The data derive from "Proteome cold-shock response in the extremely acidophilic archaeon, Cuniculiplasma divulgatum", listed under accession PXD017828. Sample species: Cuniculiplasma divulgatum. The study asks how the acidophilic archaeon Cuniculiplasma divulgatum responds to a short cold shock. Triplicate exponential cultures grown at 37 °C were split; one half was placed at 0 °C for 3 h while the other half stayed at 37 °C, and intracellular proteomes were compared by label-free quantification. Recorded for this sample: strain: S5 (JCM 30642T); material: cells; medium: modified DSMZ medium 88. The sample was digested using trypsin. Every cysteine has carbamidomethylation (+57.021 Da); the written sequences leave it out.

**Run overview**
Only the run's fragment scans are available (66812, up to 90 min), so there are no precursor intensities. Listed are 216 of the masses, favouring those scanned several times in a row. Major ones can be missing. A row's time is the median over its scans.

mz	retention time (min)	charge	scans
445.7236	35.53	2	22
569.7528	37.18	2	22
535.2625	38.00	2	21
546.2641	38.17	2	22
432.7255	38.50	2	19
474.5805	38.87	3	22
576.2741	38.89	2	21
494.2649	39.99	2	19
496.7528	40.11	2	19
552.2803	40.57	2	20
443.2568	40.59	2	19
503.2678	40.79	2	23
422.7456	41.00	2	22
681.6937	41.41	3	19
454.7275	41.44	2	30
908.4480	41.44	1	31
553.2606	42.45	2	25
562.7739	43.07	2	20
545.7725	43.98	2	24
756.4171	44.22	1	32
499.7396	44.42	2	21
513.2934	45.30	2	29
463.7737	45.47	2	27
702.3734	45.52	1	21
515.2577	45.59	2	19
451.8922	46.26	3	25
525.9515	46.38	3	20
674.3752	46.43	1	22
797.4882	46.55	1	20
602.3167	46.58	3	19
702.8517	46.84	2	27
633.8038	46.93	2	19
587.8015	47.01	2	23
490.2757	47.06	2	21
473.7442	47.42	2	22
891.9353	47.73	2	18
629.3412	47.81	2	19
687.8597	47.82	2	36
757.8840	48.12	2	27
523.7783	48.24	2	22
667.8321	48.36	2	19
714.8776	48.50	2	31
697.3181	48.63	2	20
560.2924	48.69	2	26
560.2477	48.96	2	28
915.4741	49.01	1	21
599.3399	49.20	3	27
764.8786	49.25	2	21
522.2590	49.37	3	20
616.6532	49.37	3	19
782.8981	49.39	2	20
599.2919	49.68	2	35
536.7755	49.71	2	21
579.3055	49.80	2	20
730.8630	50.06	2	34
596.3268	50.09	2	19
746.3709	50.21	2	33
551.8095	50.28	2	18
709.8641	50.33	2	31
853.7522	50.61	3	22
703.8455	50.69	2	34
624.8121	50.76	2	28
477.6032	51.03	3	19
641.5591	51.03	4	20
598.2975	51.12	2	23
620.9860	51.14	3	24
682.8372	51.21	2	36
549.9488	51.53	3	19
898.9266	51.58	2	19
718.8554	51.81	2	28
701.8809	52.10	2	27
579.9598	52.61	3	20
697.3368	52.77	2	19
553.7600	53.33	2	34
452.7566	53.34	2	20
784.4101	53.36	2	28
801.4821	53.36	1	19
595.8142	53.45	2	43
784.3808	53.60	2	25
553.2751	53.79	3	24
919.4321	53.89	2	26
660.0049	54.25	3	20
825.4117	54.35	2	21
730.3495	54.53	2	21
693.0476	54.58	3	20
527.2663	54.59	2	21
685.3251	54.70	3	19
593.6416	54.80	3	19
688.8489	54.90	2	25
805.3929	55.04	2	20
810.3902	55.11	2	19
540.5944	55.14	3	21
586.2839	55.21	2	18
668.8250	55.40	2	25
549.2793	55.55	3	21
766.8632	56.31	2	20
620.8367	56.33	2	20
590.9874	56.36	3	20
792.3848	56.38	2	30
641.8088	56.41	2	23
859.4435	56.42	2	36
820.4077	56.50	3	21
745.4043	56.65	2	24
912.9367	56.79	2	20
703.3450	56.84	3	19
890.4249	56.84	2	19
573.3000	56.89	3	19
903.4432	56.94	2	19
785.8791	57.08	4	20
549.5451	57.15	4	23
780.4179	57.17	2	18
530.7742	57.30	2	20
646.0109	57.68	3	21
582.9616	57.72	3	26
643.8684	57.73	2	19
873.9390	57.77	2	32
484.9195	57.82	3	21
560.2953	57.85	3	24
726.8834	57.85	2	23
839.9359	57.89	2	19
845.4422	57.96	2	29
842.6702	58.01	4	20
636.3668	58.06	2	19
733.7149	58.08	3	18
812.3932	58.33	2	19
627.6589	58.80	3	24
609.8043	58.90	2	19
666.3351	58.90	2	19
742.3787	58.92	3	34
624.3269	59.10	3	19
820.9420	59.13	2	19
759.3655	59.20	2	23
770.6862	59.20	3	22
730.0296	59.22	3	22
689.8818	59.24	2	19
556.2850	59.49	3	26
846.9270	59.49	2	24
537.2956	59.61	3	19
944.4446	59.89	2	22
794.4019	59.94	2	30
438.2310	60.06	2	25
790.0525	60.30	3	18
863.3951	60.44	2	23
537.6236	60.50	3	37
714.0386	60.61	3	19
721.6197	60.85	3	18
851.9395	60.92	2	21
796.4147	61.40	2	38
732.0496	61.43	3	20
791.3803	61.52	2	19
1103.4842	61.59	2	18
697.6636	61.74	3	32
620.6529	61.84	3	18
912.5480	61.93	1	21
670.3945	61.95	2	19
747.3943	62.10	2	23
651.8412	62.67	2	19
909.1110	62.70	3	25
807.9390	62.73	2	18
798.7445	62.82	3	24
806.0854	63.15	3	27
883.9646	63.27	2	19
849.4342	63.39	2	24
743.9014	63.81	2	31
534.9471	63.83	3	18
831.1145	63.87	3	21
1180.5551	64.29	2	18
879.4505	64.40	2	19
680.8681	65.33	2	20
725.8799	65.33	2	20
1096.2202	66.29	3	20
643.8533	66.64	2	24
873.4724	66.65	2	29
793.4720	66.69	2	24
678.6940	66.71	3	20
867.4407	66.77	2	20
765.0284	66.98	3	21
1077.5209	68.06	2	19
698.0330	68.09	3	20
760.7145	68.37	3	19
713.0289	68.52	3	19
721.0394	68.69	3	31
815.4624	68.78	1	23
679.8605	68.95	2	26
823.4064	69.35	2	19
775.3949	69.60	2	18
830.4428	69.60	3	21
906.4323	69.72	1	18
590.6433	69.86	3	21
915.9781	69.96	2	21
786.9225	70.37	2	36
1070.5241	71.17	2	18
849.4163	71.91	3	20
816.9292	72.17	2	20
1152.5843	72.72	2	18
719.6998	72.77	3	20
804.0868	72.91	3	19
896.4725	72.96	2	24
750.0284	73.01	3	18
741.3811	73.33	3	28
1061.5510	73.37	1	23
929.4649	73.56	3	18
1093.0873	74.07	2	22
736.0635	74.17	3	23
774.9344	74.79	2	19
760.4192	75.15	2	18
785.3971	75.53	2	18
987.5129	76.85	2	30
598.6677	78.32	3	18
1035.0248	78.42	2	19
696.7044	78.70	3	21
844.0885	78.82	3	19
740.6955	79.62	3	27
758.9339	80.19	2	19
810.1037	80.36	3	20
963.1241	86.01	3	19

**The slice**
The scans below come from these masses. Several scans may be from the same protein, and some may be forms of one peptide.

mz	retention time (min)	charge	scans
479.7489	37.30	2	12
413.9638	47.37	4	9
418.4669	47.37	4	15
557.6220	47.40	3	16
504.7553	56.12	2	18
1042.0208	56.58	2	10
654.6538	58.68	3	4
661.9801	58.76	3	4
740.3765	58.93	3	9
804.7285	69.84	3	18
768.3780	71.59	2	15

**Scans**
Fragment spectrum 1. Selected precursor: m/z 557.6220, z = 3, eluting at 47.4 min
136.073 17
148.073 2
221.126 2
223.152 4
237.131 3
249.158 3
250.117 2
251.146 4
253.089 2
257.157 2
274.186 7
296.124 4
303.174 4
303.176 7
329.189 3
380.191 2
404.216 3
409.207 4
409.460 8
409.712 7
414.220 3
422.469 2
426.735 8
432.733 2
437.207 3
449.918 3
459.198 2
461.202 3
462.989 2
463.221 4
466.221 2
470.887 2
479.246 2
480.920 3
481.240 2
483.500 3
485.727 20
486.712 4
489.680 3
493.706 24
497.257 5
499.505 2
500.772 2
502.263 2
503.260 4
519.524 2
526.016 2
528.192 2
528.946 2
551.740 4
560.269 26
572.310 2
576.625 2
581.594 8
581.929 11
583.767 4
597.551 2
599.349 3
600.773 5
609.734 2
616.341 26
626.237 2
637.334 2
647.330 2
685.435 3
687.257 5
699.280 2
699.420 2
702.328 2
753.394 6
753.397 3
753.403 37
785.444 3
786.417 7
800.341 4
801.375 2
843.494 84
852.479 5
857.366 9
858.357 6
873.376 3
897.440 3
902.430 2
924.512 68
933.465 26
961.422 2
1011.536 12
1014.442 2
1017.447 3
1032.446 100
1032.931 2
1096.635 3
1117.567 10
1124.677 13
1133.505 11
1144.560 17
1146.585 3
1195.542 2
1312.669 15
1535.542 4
Sequence: ETKPDTFVHLAEQR [90%]
Protein: Nucleoside-diphosphate-sugar epimerase (CPM_0417, A0A1N5T3K4)
Peaks accounted for:
m/z 303.176: y2
m/z 426.735: y7++
m/z 503.260: y4
m/z 616.341: y5
m/z 753.403: y6
m/z 801.375: b7-H2O
m/z 852.479: y7
m/z 1312.669: y11

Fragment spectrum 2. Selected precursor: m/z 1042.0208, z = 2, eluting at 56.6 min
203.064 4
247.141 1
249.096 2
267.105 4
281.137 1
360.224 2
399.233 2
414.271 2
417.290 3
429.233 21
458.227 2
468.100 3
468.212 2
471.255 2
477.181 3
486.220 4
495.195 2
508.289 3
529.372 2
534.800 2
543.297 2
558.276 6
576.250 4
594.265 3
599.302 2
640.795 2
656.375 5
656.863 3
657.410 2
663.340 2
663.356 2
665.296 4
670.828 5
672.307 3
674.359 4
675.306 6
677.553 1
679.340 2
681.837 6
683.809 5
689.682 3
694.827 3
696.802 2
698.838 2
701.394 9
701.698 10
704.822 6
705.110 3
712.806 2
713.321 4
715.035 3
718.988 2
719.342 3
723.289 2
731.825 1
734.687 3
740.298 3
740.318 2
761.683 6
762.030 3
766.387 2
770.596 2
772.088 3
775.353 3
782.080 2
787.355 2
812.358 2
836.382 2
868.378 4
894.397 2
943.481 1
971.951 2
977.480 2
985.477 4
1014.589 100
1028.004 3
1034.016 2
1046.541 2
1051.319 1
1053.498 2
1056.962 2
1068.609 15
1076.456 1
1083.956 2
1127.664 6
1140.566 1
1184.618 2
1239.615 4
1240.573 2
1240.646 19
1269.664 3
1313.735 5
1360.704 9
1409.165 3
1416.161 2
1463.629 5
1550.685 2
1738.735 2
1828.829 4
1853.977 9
Sequence: ITDVMQGVVYGTQTSEINK [90%]
Protein: Nucleoside-diphosphate-sugar epimerase (CPM_0417, A0A1N5T3K4)
Peaks accounted for:
m/z 429.233: b4
m/z 943.481: b9
m/z 977.480: y9
m/z 985.477: y18++
m/z 1140.566: y10
m/z 1239.615: y11

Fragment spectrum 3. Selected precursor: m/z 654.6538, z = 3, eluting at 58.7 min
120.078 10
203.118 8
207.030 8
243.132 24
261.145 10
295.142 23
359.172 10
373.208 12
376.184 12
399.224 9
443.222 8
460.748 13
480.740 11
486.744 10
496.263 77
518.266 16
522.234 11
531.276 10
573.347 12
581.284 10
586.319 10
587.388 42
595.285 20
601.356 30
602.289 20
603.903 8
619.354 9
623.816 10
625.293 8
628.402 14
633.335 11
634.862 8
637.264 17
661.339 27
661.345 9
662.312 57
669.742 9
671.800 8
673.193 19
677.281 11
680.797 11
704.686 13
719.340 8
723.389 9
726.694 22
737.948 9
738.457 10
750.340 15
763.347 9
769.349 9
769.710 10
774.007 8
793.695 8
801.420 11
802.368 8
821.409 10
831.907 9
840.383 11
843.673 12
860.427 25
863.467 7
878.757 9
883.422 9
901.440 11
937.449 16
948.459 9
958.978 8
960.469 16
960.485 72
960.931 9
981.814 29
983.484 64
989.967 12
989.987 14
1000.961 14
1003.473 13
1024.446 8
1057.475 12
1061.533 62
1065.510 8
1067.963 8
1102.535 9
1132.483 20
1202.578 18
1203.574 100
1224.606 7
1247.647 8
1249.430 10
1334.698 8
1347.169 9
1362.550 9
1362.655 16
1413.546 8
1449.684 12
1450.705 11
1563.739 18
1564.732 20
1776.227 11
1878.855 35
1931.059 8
Sequence: VAEVNSDSVTPILSMEDR [99%]
Protein: Nucleoside-diphosphate-sugar epimerase (CPM_0417, A0A1N5T3K4)
Peaks accounted for:
m/z 399.224: b4
m/z 480.740: y8++
m/z 531.276: y9++
m/z 637.264: y5
m/z 750.340: y6
m/z 802.368: b8
m/z 831.907: y15++
m/z 883.422: b9-H2O
m/z 901.440: b9
m/z 960.485: y8
m/z 1061.533: y9
m/z 1247.647: y11
m/z 1362.655: y12
m/z 1449.684: y13
m/z 1563.739: y14
m/z 1564.732: y14 isotope

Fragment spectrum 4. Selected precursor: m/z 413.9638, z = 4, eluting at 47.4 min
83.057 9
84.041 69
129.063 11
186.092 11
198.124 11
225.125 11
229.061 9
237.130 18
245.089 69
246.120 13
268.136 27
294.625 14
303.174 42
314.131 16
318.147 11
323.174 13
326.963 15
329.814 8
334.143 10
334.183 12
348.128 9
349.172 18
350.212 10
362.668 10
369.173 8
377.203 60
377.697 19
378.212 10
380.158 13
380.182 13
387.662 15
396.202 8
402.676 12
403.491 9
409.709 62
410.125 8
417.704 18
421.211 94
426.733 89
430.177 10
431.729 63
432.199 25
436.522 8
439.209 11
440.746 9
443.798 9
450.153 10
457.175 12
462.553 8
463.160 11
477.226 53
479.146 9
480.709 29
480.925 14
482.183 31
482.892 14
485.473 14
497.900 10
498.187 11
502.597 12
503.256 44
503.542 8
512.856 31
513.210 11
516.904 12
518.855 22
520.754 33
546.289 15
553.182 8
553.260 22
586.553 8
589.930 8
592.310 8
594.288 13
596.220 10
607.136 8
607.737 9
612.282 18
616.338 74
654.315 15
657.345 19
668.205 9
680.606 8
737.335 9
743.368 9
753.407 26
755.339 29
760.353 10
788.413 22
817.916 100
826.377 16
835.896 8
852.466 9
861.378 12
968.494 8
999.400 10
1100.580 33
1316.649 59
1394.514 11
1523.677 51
Sequence: ET(-18.01)KPDTFVHLAEQR [45%]; else E(-18.01)TKPDTFVHLAEQR [25%]; else ETKPDT(-18.01)FVHLAEQR [10%]; else ETKPD(-18.01)TFVHLAEQR [5%]
Too few site-determining ions to place the modification firmly.
Protein: Nucleoside-diphosphate-sugar epimerase (CPM_0417, A0A1N5T3K4)
Peaks accounted for under the best match:
m/z 303.174: y2
m/z 314.131: int PDT
m/z 323.174: b3-H2O
m/z 377.203: y6++
m/z 409.709: prec-NH3++++
m/z 421.211: b4-NH3
m/z 426.733: y7++
m/z 480.925: y12+++
m/z 503.256: y4
m/z 553.260: b5
m/z 616.338: y5
m/z 654.315: b6
m/z 753.407: y6
m/z 852.466: y7
m/z 1100.580: y9

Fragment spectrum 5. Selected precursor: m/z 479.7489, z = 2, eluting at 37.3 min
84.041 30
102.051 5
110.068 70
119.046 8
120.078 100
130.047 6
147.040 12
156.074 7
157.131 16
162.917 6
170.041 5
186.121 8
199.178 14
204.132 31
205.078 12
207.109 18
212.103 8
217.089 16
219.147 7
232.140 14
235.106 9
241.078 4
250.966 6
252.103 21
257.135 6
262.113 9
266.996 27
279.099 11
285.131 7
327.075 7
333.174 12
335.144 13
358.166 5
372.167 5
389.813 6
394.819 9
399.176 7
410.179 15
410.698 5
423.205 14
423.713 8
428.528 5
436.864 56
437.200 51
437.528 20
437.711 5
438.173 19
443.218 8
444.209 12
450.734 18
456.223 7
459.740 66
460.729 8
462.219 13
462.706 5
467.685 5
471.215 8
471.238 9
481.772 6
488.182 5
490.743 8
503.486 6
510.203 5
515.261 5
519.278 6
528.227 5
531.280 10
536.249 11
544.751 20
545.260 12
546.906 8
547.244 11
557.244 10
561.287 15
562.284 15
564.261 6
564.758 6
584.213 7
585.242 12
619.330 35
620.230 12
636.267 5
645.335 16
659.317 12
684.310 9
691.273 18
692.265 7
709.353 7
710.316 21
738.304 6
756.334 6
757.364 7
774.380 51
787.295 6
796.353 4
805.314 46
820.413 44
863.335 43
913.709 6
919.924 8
Sequence: ALEENGLGR [90%]
Protein: Nucleoside-diphosphate-sugar epimerase (CPM_0417, A0A1N5T3K4)
Peaks accounted for:
m/z 157.131: a2
m/z 232.140: y2
m/z 443.218: b4
m/z 471.238: prec-NH3++
m/z 645.335: y6
m/z 709.353: b7-H2O
m/z 774.380: y7

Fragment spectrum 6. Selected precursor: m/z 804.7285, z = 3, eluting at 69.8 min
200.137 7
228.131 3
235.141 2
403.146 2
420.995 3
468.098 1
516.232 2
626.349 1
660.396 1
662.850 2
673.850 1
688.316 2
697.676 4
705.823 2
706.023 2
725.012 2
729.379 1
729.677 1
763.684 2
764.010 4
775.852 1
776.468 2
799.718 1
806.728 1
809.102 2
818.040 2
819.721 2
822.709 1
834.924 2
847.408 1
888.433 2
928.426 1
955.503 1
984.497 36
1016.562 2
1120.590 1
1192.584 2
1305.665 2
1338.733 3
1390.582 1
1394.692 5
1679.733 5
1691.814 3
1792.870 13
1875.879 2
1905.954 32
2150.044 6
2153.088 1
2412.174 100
Sequence: VYNQFDEHYSINELTELVAK [60%]; else anything else [40%]
Protein: Nucleoside-diphosphate-sugar epimerase (CPM_0417, A0A1N5T3K4), if the peptide is right
Peaks accounted for:
m/z 235.141: a2
m/z 660.396: y6
m/z 1016.562: y9
m/z 2150.044: y18
m/z 2412.174: prec

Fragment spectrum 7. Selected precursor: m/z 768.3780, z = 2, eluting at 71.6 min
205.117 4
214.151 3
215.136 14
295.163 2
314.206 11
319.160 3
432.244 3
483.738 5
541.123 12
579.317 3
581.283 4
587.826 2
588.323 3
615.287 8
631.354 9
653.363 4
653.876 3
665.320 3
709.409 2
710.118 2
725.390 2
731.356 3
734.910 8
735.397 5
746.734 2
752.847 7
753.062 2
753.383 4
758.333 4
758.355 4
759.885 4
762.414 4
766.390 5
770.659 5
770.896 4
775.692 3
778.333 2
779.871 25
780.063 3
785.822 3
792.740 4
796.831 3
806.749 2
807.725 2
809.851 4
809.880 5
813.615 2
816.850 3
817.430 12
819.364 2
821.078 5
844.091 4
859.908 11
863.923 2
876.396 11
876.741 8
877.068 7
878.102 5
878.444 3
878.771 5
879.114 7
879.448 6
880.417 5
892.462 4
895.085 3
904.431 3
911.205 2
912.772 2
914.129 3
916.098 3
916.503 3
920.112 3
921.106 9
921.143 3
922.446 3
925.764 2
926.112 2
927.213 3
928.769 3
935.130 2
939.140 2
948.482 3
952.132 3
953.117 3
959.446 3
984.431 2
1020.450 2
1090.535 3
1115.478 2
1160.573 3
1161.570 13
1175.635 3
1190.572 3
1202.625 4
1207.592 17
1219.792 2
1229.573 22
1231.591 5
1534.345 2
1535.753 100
Sequence: FDIDEVWGTALNR [90%]
Protein: Nucleoside-diphosphate-sugar epimerase (CPM_0417, A0A1N5T3K4)
Peaks accounted for:
m/z 631.354: y6
m/z 817.430: y7
m/z 916.503: y8
m/z 1160.573: y10
m/z 1229.573: b11-H2O
m/z 1535.753: prec

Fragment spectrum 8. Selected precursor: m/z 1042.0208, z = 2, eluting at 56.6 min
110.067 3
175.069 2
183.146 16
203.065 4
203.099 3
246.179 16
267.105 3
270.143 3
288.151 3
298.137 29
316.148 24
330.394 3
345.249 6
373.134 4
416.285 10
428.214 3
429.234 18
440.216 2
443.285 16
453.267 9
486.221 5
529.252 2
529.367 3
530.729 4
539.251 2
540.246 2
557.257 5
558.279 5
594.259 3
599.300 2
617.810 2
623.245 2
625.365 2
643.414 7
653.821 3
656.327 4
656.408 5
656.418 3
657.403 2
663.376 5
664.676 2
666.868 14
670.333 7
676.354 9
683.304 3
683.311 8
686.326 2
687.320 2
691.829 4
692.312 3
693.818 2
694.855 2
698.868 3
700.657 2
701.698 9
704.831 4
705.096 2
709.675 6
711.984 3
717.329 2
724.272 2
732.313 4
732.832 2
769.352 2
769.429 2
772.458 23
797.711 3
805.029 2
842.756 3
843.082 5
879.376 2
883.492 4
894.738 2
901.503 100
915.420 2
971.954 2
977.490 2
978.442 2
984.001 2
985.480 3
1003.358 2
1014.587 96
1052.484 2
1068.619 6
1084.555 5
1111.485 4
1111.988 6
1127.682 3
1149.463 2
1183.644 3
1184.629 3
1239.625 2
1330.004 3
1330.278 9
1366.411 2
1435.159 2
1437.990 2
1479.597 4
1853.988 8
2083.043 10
The same precursor as scan 2 and at about the same time. Shared peaks include scan 2's b4, y9, y11 and y18++.
Sequence: ITDVMQGVVYGTQTSEINK [60%]; else anything else [40%]
Protein: Nucleoside-diphosphate-sugar epimerase (CPM_0417, A0A1N5T3K4), if the peptide is right
Peaks accounted for:
m/z 429.234: b4
m/z 670.333: b6-H2O
m/z 977.490: y9
m/z 985.480: y18++
m/z 1239.625: y11
m/z 2083.043: prec

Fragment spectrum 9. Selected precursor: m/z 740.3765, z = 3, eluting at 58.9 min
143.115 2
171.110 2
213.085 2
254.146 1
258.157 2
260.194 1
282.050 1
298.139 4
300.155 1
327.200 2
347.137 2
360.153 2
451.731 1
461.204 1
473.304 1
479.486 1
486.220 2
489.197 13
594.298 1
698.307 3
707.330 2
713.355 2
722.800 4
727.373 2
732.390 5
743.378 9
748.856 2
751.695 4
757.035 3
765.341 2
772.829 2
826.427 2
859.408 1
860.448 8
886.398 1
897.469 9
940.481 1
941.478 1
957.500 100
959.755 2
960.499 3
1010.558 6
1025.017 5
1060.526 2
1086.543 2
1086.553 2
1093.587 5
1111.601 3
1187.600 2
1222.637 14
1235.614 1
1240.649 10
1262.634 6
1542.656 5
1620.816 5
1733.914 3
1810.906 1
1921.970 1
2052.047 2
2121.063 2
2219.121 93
Sequence: VAEVNSDSVTPILSM(+15.99)EDRIK [45%]; else anything else [55%]
Protein: Nucleoside-diphosphate-sugar epimerase (CPM_0417, A0A1N5T3K4), if the peptide is right
Peaks accounted for:
m/z 143.115: a2
m/z 171.110: b2
m/z 260.194: y2
m/z 300.155: b3
m/z 698.307: b7-NH3
m/z 960.499: y17++
m/z 1025.017: y18++
m/z 1060.526: y19++
m/z 2219.121: prec

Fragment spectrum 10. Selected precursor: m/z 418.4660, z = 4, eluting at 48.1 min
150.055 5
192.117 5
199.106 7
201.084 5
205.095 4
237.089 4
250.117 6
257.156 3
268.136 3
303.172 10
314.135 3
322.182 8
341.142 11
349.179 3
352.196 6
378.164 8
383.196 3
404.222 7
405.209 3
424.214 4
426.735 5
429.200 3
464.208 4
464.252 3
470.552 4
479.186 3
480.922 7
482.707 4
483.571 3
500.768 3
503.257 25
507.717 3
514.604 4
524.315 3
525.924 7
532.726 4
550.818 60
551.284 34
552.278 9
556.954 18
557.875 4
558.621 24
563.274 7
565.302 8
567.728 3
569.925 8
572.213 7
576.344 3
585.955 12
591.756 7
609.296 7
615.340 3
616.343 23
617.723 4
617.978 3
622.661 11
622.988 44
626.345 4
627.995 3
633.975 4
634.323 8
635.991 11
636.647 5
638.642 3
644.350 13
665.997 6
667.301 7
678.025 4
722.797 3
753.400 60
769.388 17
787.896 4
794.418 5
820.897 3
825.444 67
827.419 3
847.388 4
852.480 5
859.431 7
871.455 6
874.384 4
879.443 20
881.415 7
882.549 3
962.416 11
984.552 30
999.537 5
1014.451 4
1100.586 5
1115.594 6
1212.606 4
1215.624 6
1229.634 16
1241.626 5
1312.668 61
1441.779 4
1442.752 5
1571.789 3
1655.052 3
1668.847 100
The same neutral mass as scan 1, in a different charge state. Shared peaks include that scan's y2, y4, y5, y6, y7, y7++ and y11.
Sequence: ETKPDTFVHLAEQR [99%]
Protein: Nucleoside-diphosphate-sugar epimerase (CPM_0417, A0A1N5T3K4)
Peaks accounted for:
m/z 303.172: y2
m/z 314.135: int PDT
m/z 426.735: y7++
m/z 480.922: y12+++
m/z 503.257: y4
m/z 514.604: y13+++
m/z 616.343: y5
m/z 753.400: y6
m/z 852.480: y7
m/z 999.537: y8
m/z 1100.586: y9
m/z 1215.624: y10
m/z 1312.668: y11

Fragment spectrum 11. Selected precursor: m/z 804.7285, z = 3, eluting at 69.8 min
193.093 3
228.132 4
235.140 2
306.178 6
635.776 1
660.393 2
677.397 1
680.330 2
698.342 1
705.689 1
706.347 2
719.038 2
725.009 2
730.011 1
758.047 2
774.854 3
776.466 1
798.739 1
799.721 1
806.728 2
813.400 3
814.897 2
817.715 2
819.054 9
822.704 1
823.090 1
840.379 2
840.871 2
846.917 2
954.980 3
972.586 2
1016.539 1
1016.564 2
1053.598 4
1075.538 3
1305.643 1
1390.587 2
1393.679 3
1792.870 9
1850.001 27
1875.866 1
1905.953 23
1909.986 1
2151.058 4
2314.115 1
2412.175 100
Sequence: VYNQFDEHYSINELTELVAK [60%]; else anything else [40%]
Protein: Nucleoside-diphosphate-sugar epimerase (CPM_0417, A0A1N5T3K4), if the peptide is right
Peaks accounted for:
m/z 235.140: a2
m/z 660.393: y6
m/z 798.739: prec-H2O+++
m/z 814.897: y14-NH3++
m/z 1016.564: y9
m/z 1075.538: y18++
m/z 2412.175: prec

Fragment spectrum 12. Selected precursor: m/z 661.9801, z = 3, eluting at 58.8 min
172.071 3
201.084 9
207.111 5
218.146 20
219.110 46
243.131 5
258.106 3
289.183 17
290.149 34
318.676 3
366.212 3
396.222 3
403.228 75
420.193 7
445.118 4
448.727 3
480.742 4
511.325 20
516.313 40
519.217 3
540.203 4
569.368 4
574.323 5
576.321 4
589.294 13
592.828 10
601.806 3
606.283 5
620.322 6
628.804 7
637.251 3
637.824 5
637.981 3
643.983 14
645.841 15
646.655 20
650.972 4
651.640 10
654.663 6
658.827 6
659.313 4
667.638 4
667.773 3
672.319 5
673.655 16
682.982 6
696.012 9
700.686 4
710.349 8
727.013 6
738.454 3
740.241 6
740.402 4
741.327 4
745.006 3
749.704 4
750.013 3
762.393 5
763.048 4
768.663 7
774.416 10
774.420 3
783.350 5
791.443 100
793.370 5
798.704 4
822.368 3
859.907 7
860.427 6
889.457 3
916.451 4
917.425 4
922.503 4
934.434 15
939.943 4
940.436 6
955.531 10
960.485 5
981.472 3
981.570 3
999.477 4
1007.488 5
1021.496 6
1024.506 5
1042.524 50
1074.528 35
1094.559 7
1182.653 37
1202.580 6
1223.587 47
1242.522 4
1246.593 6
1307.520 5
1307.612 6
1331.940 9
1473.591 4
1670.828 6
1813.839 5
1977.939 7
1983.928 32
Sequence: no peptide assigned

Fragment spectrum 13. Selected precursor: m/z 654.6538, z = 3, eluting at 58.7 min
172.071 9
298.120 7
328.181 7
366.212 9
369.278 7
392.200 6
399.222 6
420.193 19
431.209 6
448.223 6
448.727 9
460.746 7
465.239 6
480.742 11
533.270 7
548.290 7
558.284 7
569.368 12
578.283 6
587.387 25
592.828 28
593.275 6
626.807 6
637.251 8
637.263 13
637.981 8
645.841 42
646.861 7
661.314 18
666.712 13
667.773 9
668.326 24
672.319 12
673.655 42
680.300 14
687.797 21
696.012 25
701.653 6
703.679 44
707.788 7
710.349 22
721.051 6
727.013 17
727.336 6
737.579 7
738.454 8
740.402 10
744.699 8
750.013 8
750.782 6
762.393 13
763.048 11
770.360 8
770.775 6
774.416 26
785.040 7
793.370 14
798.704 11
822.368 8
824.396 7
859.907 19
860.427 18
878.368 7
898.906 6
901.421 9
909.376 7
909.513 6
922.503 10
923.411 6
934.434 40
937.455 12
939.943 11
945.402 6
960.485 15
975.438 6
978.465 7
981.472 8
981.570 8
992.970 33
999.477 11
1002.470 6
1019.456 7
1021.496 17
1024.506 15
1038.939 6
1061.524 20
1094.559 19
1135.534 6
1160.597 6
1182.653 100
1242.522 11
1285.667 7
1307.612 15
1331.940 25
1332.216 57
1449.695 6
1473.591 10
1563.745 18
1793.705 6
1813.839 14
Same precursor as scan 3 and at about the same time. Recurring here: scan 3's b4, b9, y5, y8, y8++, y9, y13 and y14.
Sequence: VAEVNSDSVTPILSMEDR [90%]
Protein: Nucleoside-diphosphate-sugar epimerase (CPM_0417, A0A1N5T3K4)
Peaks accounted for:
m/z 399.222: b4
m/z 480.742: y8++
m/z 637.263: y5
m/z 901.421: b9
m/z 960.485: y8
m/z 981.472: prec++
m/z 1002.470: b10
m/z 1061.524: y9
m/z 1160.597: y10
m/z 1449.695: y13
m/z 1563.745: y14

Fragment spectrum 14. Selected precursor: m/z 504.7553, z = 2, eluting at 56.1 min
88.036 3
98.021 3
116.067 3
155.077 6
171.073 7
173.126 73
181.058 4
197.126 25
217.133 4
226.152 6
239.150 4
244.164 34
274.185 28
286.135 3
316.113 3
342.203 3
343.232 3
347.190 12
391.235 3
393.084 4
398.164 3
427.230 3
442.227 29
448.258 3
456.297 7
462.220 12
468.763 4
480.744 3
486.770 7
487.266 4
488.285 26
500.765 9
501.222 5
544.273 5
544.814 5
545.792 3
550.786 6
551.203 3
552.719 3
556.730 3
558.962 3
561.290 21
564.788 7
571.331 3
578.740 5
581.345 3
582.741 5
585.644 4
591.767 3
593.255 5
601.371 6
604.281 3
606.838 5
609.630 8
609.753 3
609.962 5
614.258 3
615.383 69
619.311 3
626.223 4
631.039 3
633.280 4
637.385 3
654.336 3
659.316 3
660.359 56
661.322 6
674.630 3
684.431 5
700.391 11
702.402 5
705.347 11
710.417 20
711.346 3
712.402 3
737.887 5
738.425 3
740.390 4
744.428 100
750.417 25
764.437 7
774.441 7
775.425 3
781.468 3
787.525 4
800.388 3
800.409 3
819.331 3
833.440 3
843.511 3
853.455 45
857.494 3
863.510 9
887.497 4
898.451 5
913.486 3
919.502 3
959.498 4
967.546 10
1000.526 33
Sequence: EDYLPFPK [90%]
Protein: Nucleoside-diphosphate-sugar epimerase (CPM_0417, A0A1N5T3K4)
Peaks accounted for:
m/z 244.164: y2
m/z 391.235: y3
m/z 488.285: y4
m/z 601.371: y5
m/z 764.437: y6

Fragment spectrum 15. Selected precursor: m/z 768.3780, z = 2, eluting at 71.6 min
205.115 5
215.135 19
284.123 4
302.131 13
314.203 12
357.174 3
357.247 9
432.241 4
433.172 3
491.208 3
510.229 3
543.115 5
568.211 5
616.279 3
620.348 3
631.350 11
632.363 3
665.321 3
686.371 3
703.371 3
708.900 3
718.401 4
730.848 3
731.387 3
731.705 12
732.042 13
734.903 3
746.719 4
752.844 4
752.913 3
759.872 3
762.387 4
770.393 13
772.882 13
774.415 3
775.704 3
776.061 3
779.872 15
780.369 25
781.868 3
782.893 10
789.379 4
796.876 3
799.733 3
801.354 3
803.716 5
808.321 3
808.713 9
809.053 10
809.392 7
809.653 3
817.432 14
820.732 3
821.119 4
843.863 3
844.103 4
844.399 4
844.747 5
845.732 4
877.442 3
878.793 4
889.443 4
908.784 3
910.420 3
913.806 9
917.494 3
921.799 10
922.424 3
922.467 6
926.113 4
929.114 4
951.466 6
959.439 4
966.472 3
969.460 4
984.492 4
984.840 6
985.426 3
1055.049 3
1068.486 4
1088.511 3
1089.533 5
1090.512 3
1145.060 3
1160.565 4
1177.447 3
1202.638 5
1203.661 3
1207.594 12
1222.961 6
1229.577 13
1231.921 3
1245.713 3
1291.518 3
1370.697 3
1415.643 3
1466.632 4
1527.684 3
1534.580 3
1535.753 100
Same precursor as scan 7 and at about the same time. Shared peaks include that scan's y6, y7 and y10.
Sequence: FDIDEVWGTALNR [90%]
Protein: Nucleoside-diphosphate-sugar epimerase (CPM_0417, A0A1N5T3K4)
Peaks accounted for:
m/z 491.208: b4
m/z 631.350: y6
m/z 759.872: prec-NH3++
m/z 817.432: y7
m/z 1160.565: y10
m/z 1229.577: b11-H2O
m/z 1370.697: y12-H2O
m/z 1535.753: prec

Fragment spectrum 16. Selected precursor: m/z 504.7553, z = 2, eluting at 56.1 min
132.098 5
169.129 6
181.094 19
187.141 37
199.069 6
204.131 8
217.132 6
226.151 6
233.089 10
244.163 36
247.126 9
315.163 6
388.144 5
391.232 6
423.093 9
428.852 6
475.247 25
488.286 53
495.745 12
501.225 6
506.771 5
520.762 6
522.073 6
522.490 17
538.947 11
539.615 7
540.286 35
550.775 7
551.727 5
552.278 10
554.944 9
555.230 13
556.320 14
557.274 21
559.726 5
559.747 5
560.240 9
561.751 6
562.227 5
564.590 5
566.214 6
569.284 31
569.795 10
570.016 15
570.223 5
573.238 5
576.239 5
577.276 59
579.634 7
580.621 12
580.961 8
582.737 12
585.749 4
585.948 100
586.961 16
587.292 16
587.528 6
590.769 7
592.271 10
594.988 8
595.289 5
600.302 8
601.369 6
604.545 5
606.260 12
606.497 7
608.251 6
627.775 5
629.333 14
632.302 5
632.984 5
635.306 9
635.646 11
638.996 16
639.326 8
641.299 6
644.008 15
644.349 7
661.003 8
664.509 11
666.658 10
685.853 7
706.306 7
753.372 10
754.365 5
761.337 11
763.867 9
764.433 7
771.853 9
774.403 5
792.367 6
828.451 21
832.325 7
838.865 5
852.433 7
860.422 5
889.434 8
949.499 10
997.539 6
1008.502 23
The same precursor as scan 14 and at about the same time. Shared peaks include that scan's y2, y3, y4, y5 and y6.
Sequence: EDYLPFPK [90%]
Protein: Nucleoside-diphosphate-sugar epimerase (CPM_0417, A0A1N5T3K4)
Peaks accounted for:
m/z 244.163: y2
m/z 391.232: y3
m/z 488.286: y4
m/z 495.745: prec-H2O++
m/z 601.369: y5
m/z 764.433: y6
m/z 1008.502: prec

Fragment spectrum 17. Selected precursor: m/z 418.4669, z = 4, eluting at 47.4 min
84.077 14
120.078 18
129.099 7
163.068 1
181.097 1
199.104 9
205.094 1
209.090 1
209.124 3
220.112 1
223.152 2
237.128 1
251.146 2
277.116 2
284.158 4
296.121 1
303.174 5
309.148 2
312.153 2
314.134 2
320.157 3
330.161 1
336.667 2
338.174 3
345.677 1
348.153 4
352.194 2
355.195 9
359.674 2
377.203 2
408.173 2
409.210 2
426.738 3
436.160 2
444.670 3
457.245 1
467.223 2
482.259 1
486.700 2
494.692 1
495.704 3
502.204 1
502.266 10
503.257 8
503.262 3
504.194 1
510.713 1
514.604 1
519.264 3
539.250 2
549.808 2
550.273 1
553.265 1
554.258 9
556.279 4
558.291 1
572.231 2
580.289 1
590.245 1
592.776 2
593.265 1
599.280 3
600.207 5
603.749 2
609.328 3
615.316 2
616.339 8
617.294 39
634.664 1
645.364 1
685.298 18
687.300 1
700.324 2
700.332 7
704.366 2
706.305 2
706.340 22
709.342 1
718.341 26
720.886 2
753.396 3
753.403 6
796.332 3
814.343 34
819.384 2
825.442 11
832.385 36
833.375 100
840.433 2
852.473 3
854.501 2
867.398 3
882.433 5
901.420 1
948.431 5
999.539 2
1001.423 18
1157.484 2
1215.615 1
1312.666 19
The same precursor as scan 10. Recurring here: that scan's y5, y6, y7, y7++, y8, y10, y11 and y13+++.
Sequence: ETKPDTFVHLAEQR [99%]
Protein: Nucleoside-diphosphate-sugar epimerase (CPM_0417, A0A1N5T3K4)
Peaks accounted for:
m/z 120.078: imm. F
m/z 220.112: b4-NH3++
m/z 303.174: y2
m/z 336.667: b6++
m/z 377.203: y6++
m/z 426.738: y7++
m/z 503.257: y4
m/z 514.604: y13+++
m/z 519.264: b9-H2O++
m/z 553.265: b5-H2O
m/z 616.339: y5
m/z 720.886: y12++
m/z 753.403: y6
m/z 819.384: b7
m/z 852.473: y7
m/z 901.420: b8-NH3
m/z 999.539: y8
m/z 1215.615: y10
m/z 1312.666: y11

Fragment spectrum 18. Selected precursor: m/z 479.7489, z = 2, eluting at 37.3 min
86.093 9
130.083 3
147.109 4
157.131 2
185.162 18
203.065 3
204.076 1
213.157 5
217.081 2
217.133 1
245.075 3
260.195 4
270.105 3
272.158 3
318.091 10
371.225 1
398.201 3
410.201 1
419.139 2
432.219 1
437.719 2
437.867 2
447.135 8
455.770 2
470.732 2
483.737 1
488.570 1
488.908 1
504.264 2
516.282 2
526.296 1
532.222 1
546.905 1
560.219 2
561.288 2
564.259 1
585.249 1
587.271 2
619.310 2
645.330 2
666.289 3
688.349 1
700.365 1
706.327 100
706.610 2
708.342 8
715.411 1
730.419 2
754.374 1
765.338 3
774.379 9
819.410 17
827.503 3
Sequence: ALEENGLGR [90%]
Protein: Nucleoside-diphosphate-sugar epimerase (CPM_0417, A0A1N5T3K4)
Peaks accounted for:
m/z 157.131: a2
m/z 516.282: y5
m/z 645.330: y6
m/z 774.379: y7

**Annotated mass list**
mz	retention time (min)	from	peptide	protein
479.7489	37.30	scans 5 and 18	ALEENGLGR	Nucleoside-diphosphate-sugar epimerase (A0A1N5T3K4)
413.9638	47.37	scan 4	ET(-18.01)KPDTFVHLAEQR (site uncertain)	Nucleoside-diphosphate-sugar epimerase (A0A1N5T3K4)
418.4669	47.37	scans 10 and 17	ETKPDTFVHLAEQR	Nucleoside-diphosphate-sugar epimerase (A0A1N5T3K4)
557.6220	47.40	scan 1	ETKPDTFVHLAEQR	Nucleoside-diphosphate-sugar epimerase (A0A1N5T3K4)
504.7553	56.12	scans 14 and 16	EDYLPFPK	Nucleoside-diphosphate-sugar epimerase (A0A1N5T3K4)
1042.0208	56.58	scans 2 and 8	ITDVMQGVVYGTQTSEINK	Nucleoside-diphosphate-sugar epimerase (A0A1N5T3K4)
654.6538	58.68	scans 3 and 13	VAEVNSDSVTPILSMEDR	Nucleoside-diphosphate-sugar epimerase (A0A1N5T3K4)
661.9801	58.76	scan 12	unassigned	-
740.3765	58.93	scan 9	VAEVNSDSVTPILSM(+15.99)EDRIK (only a guess)	Nucleoside-diphosphate-sugar epimerase (A0A1N5T3K4), if the peptide is right
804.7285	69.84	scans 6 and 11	VYNQFDEHYSINELTELVAK (uncertain)	Nucleoside-diphosphate-sugar epimerase (A0A1N5T3K4), if the peptide is right
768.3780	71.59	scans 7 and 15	FDIDEVWGTALNR	Nucleoside-diphosphate-sugar epimerase (A0A1N5T3K4)

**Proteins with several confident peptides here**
- Scans 1, 2, 3, 4, 5, 7, 10, 13, 14, 15, 16, 17 and 18: 6 peptides of Nucleoside-diphosphate-sugar epimerase (CPM_0417, A0A1N5T3K4). These scans cover residues 39-56, 59-67, 87-100, 168-175, 203-221 and 228-240 of its 389 residues. Scans 6, 8, 9 and 11 may belong here too.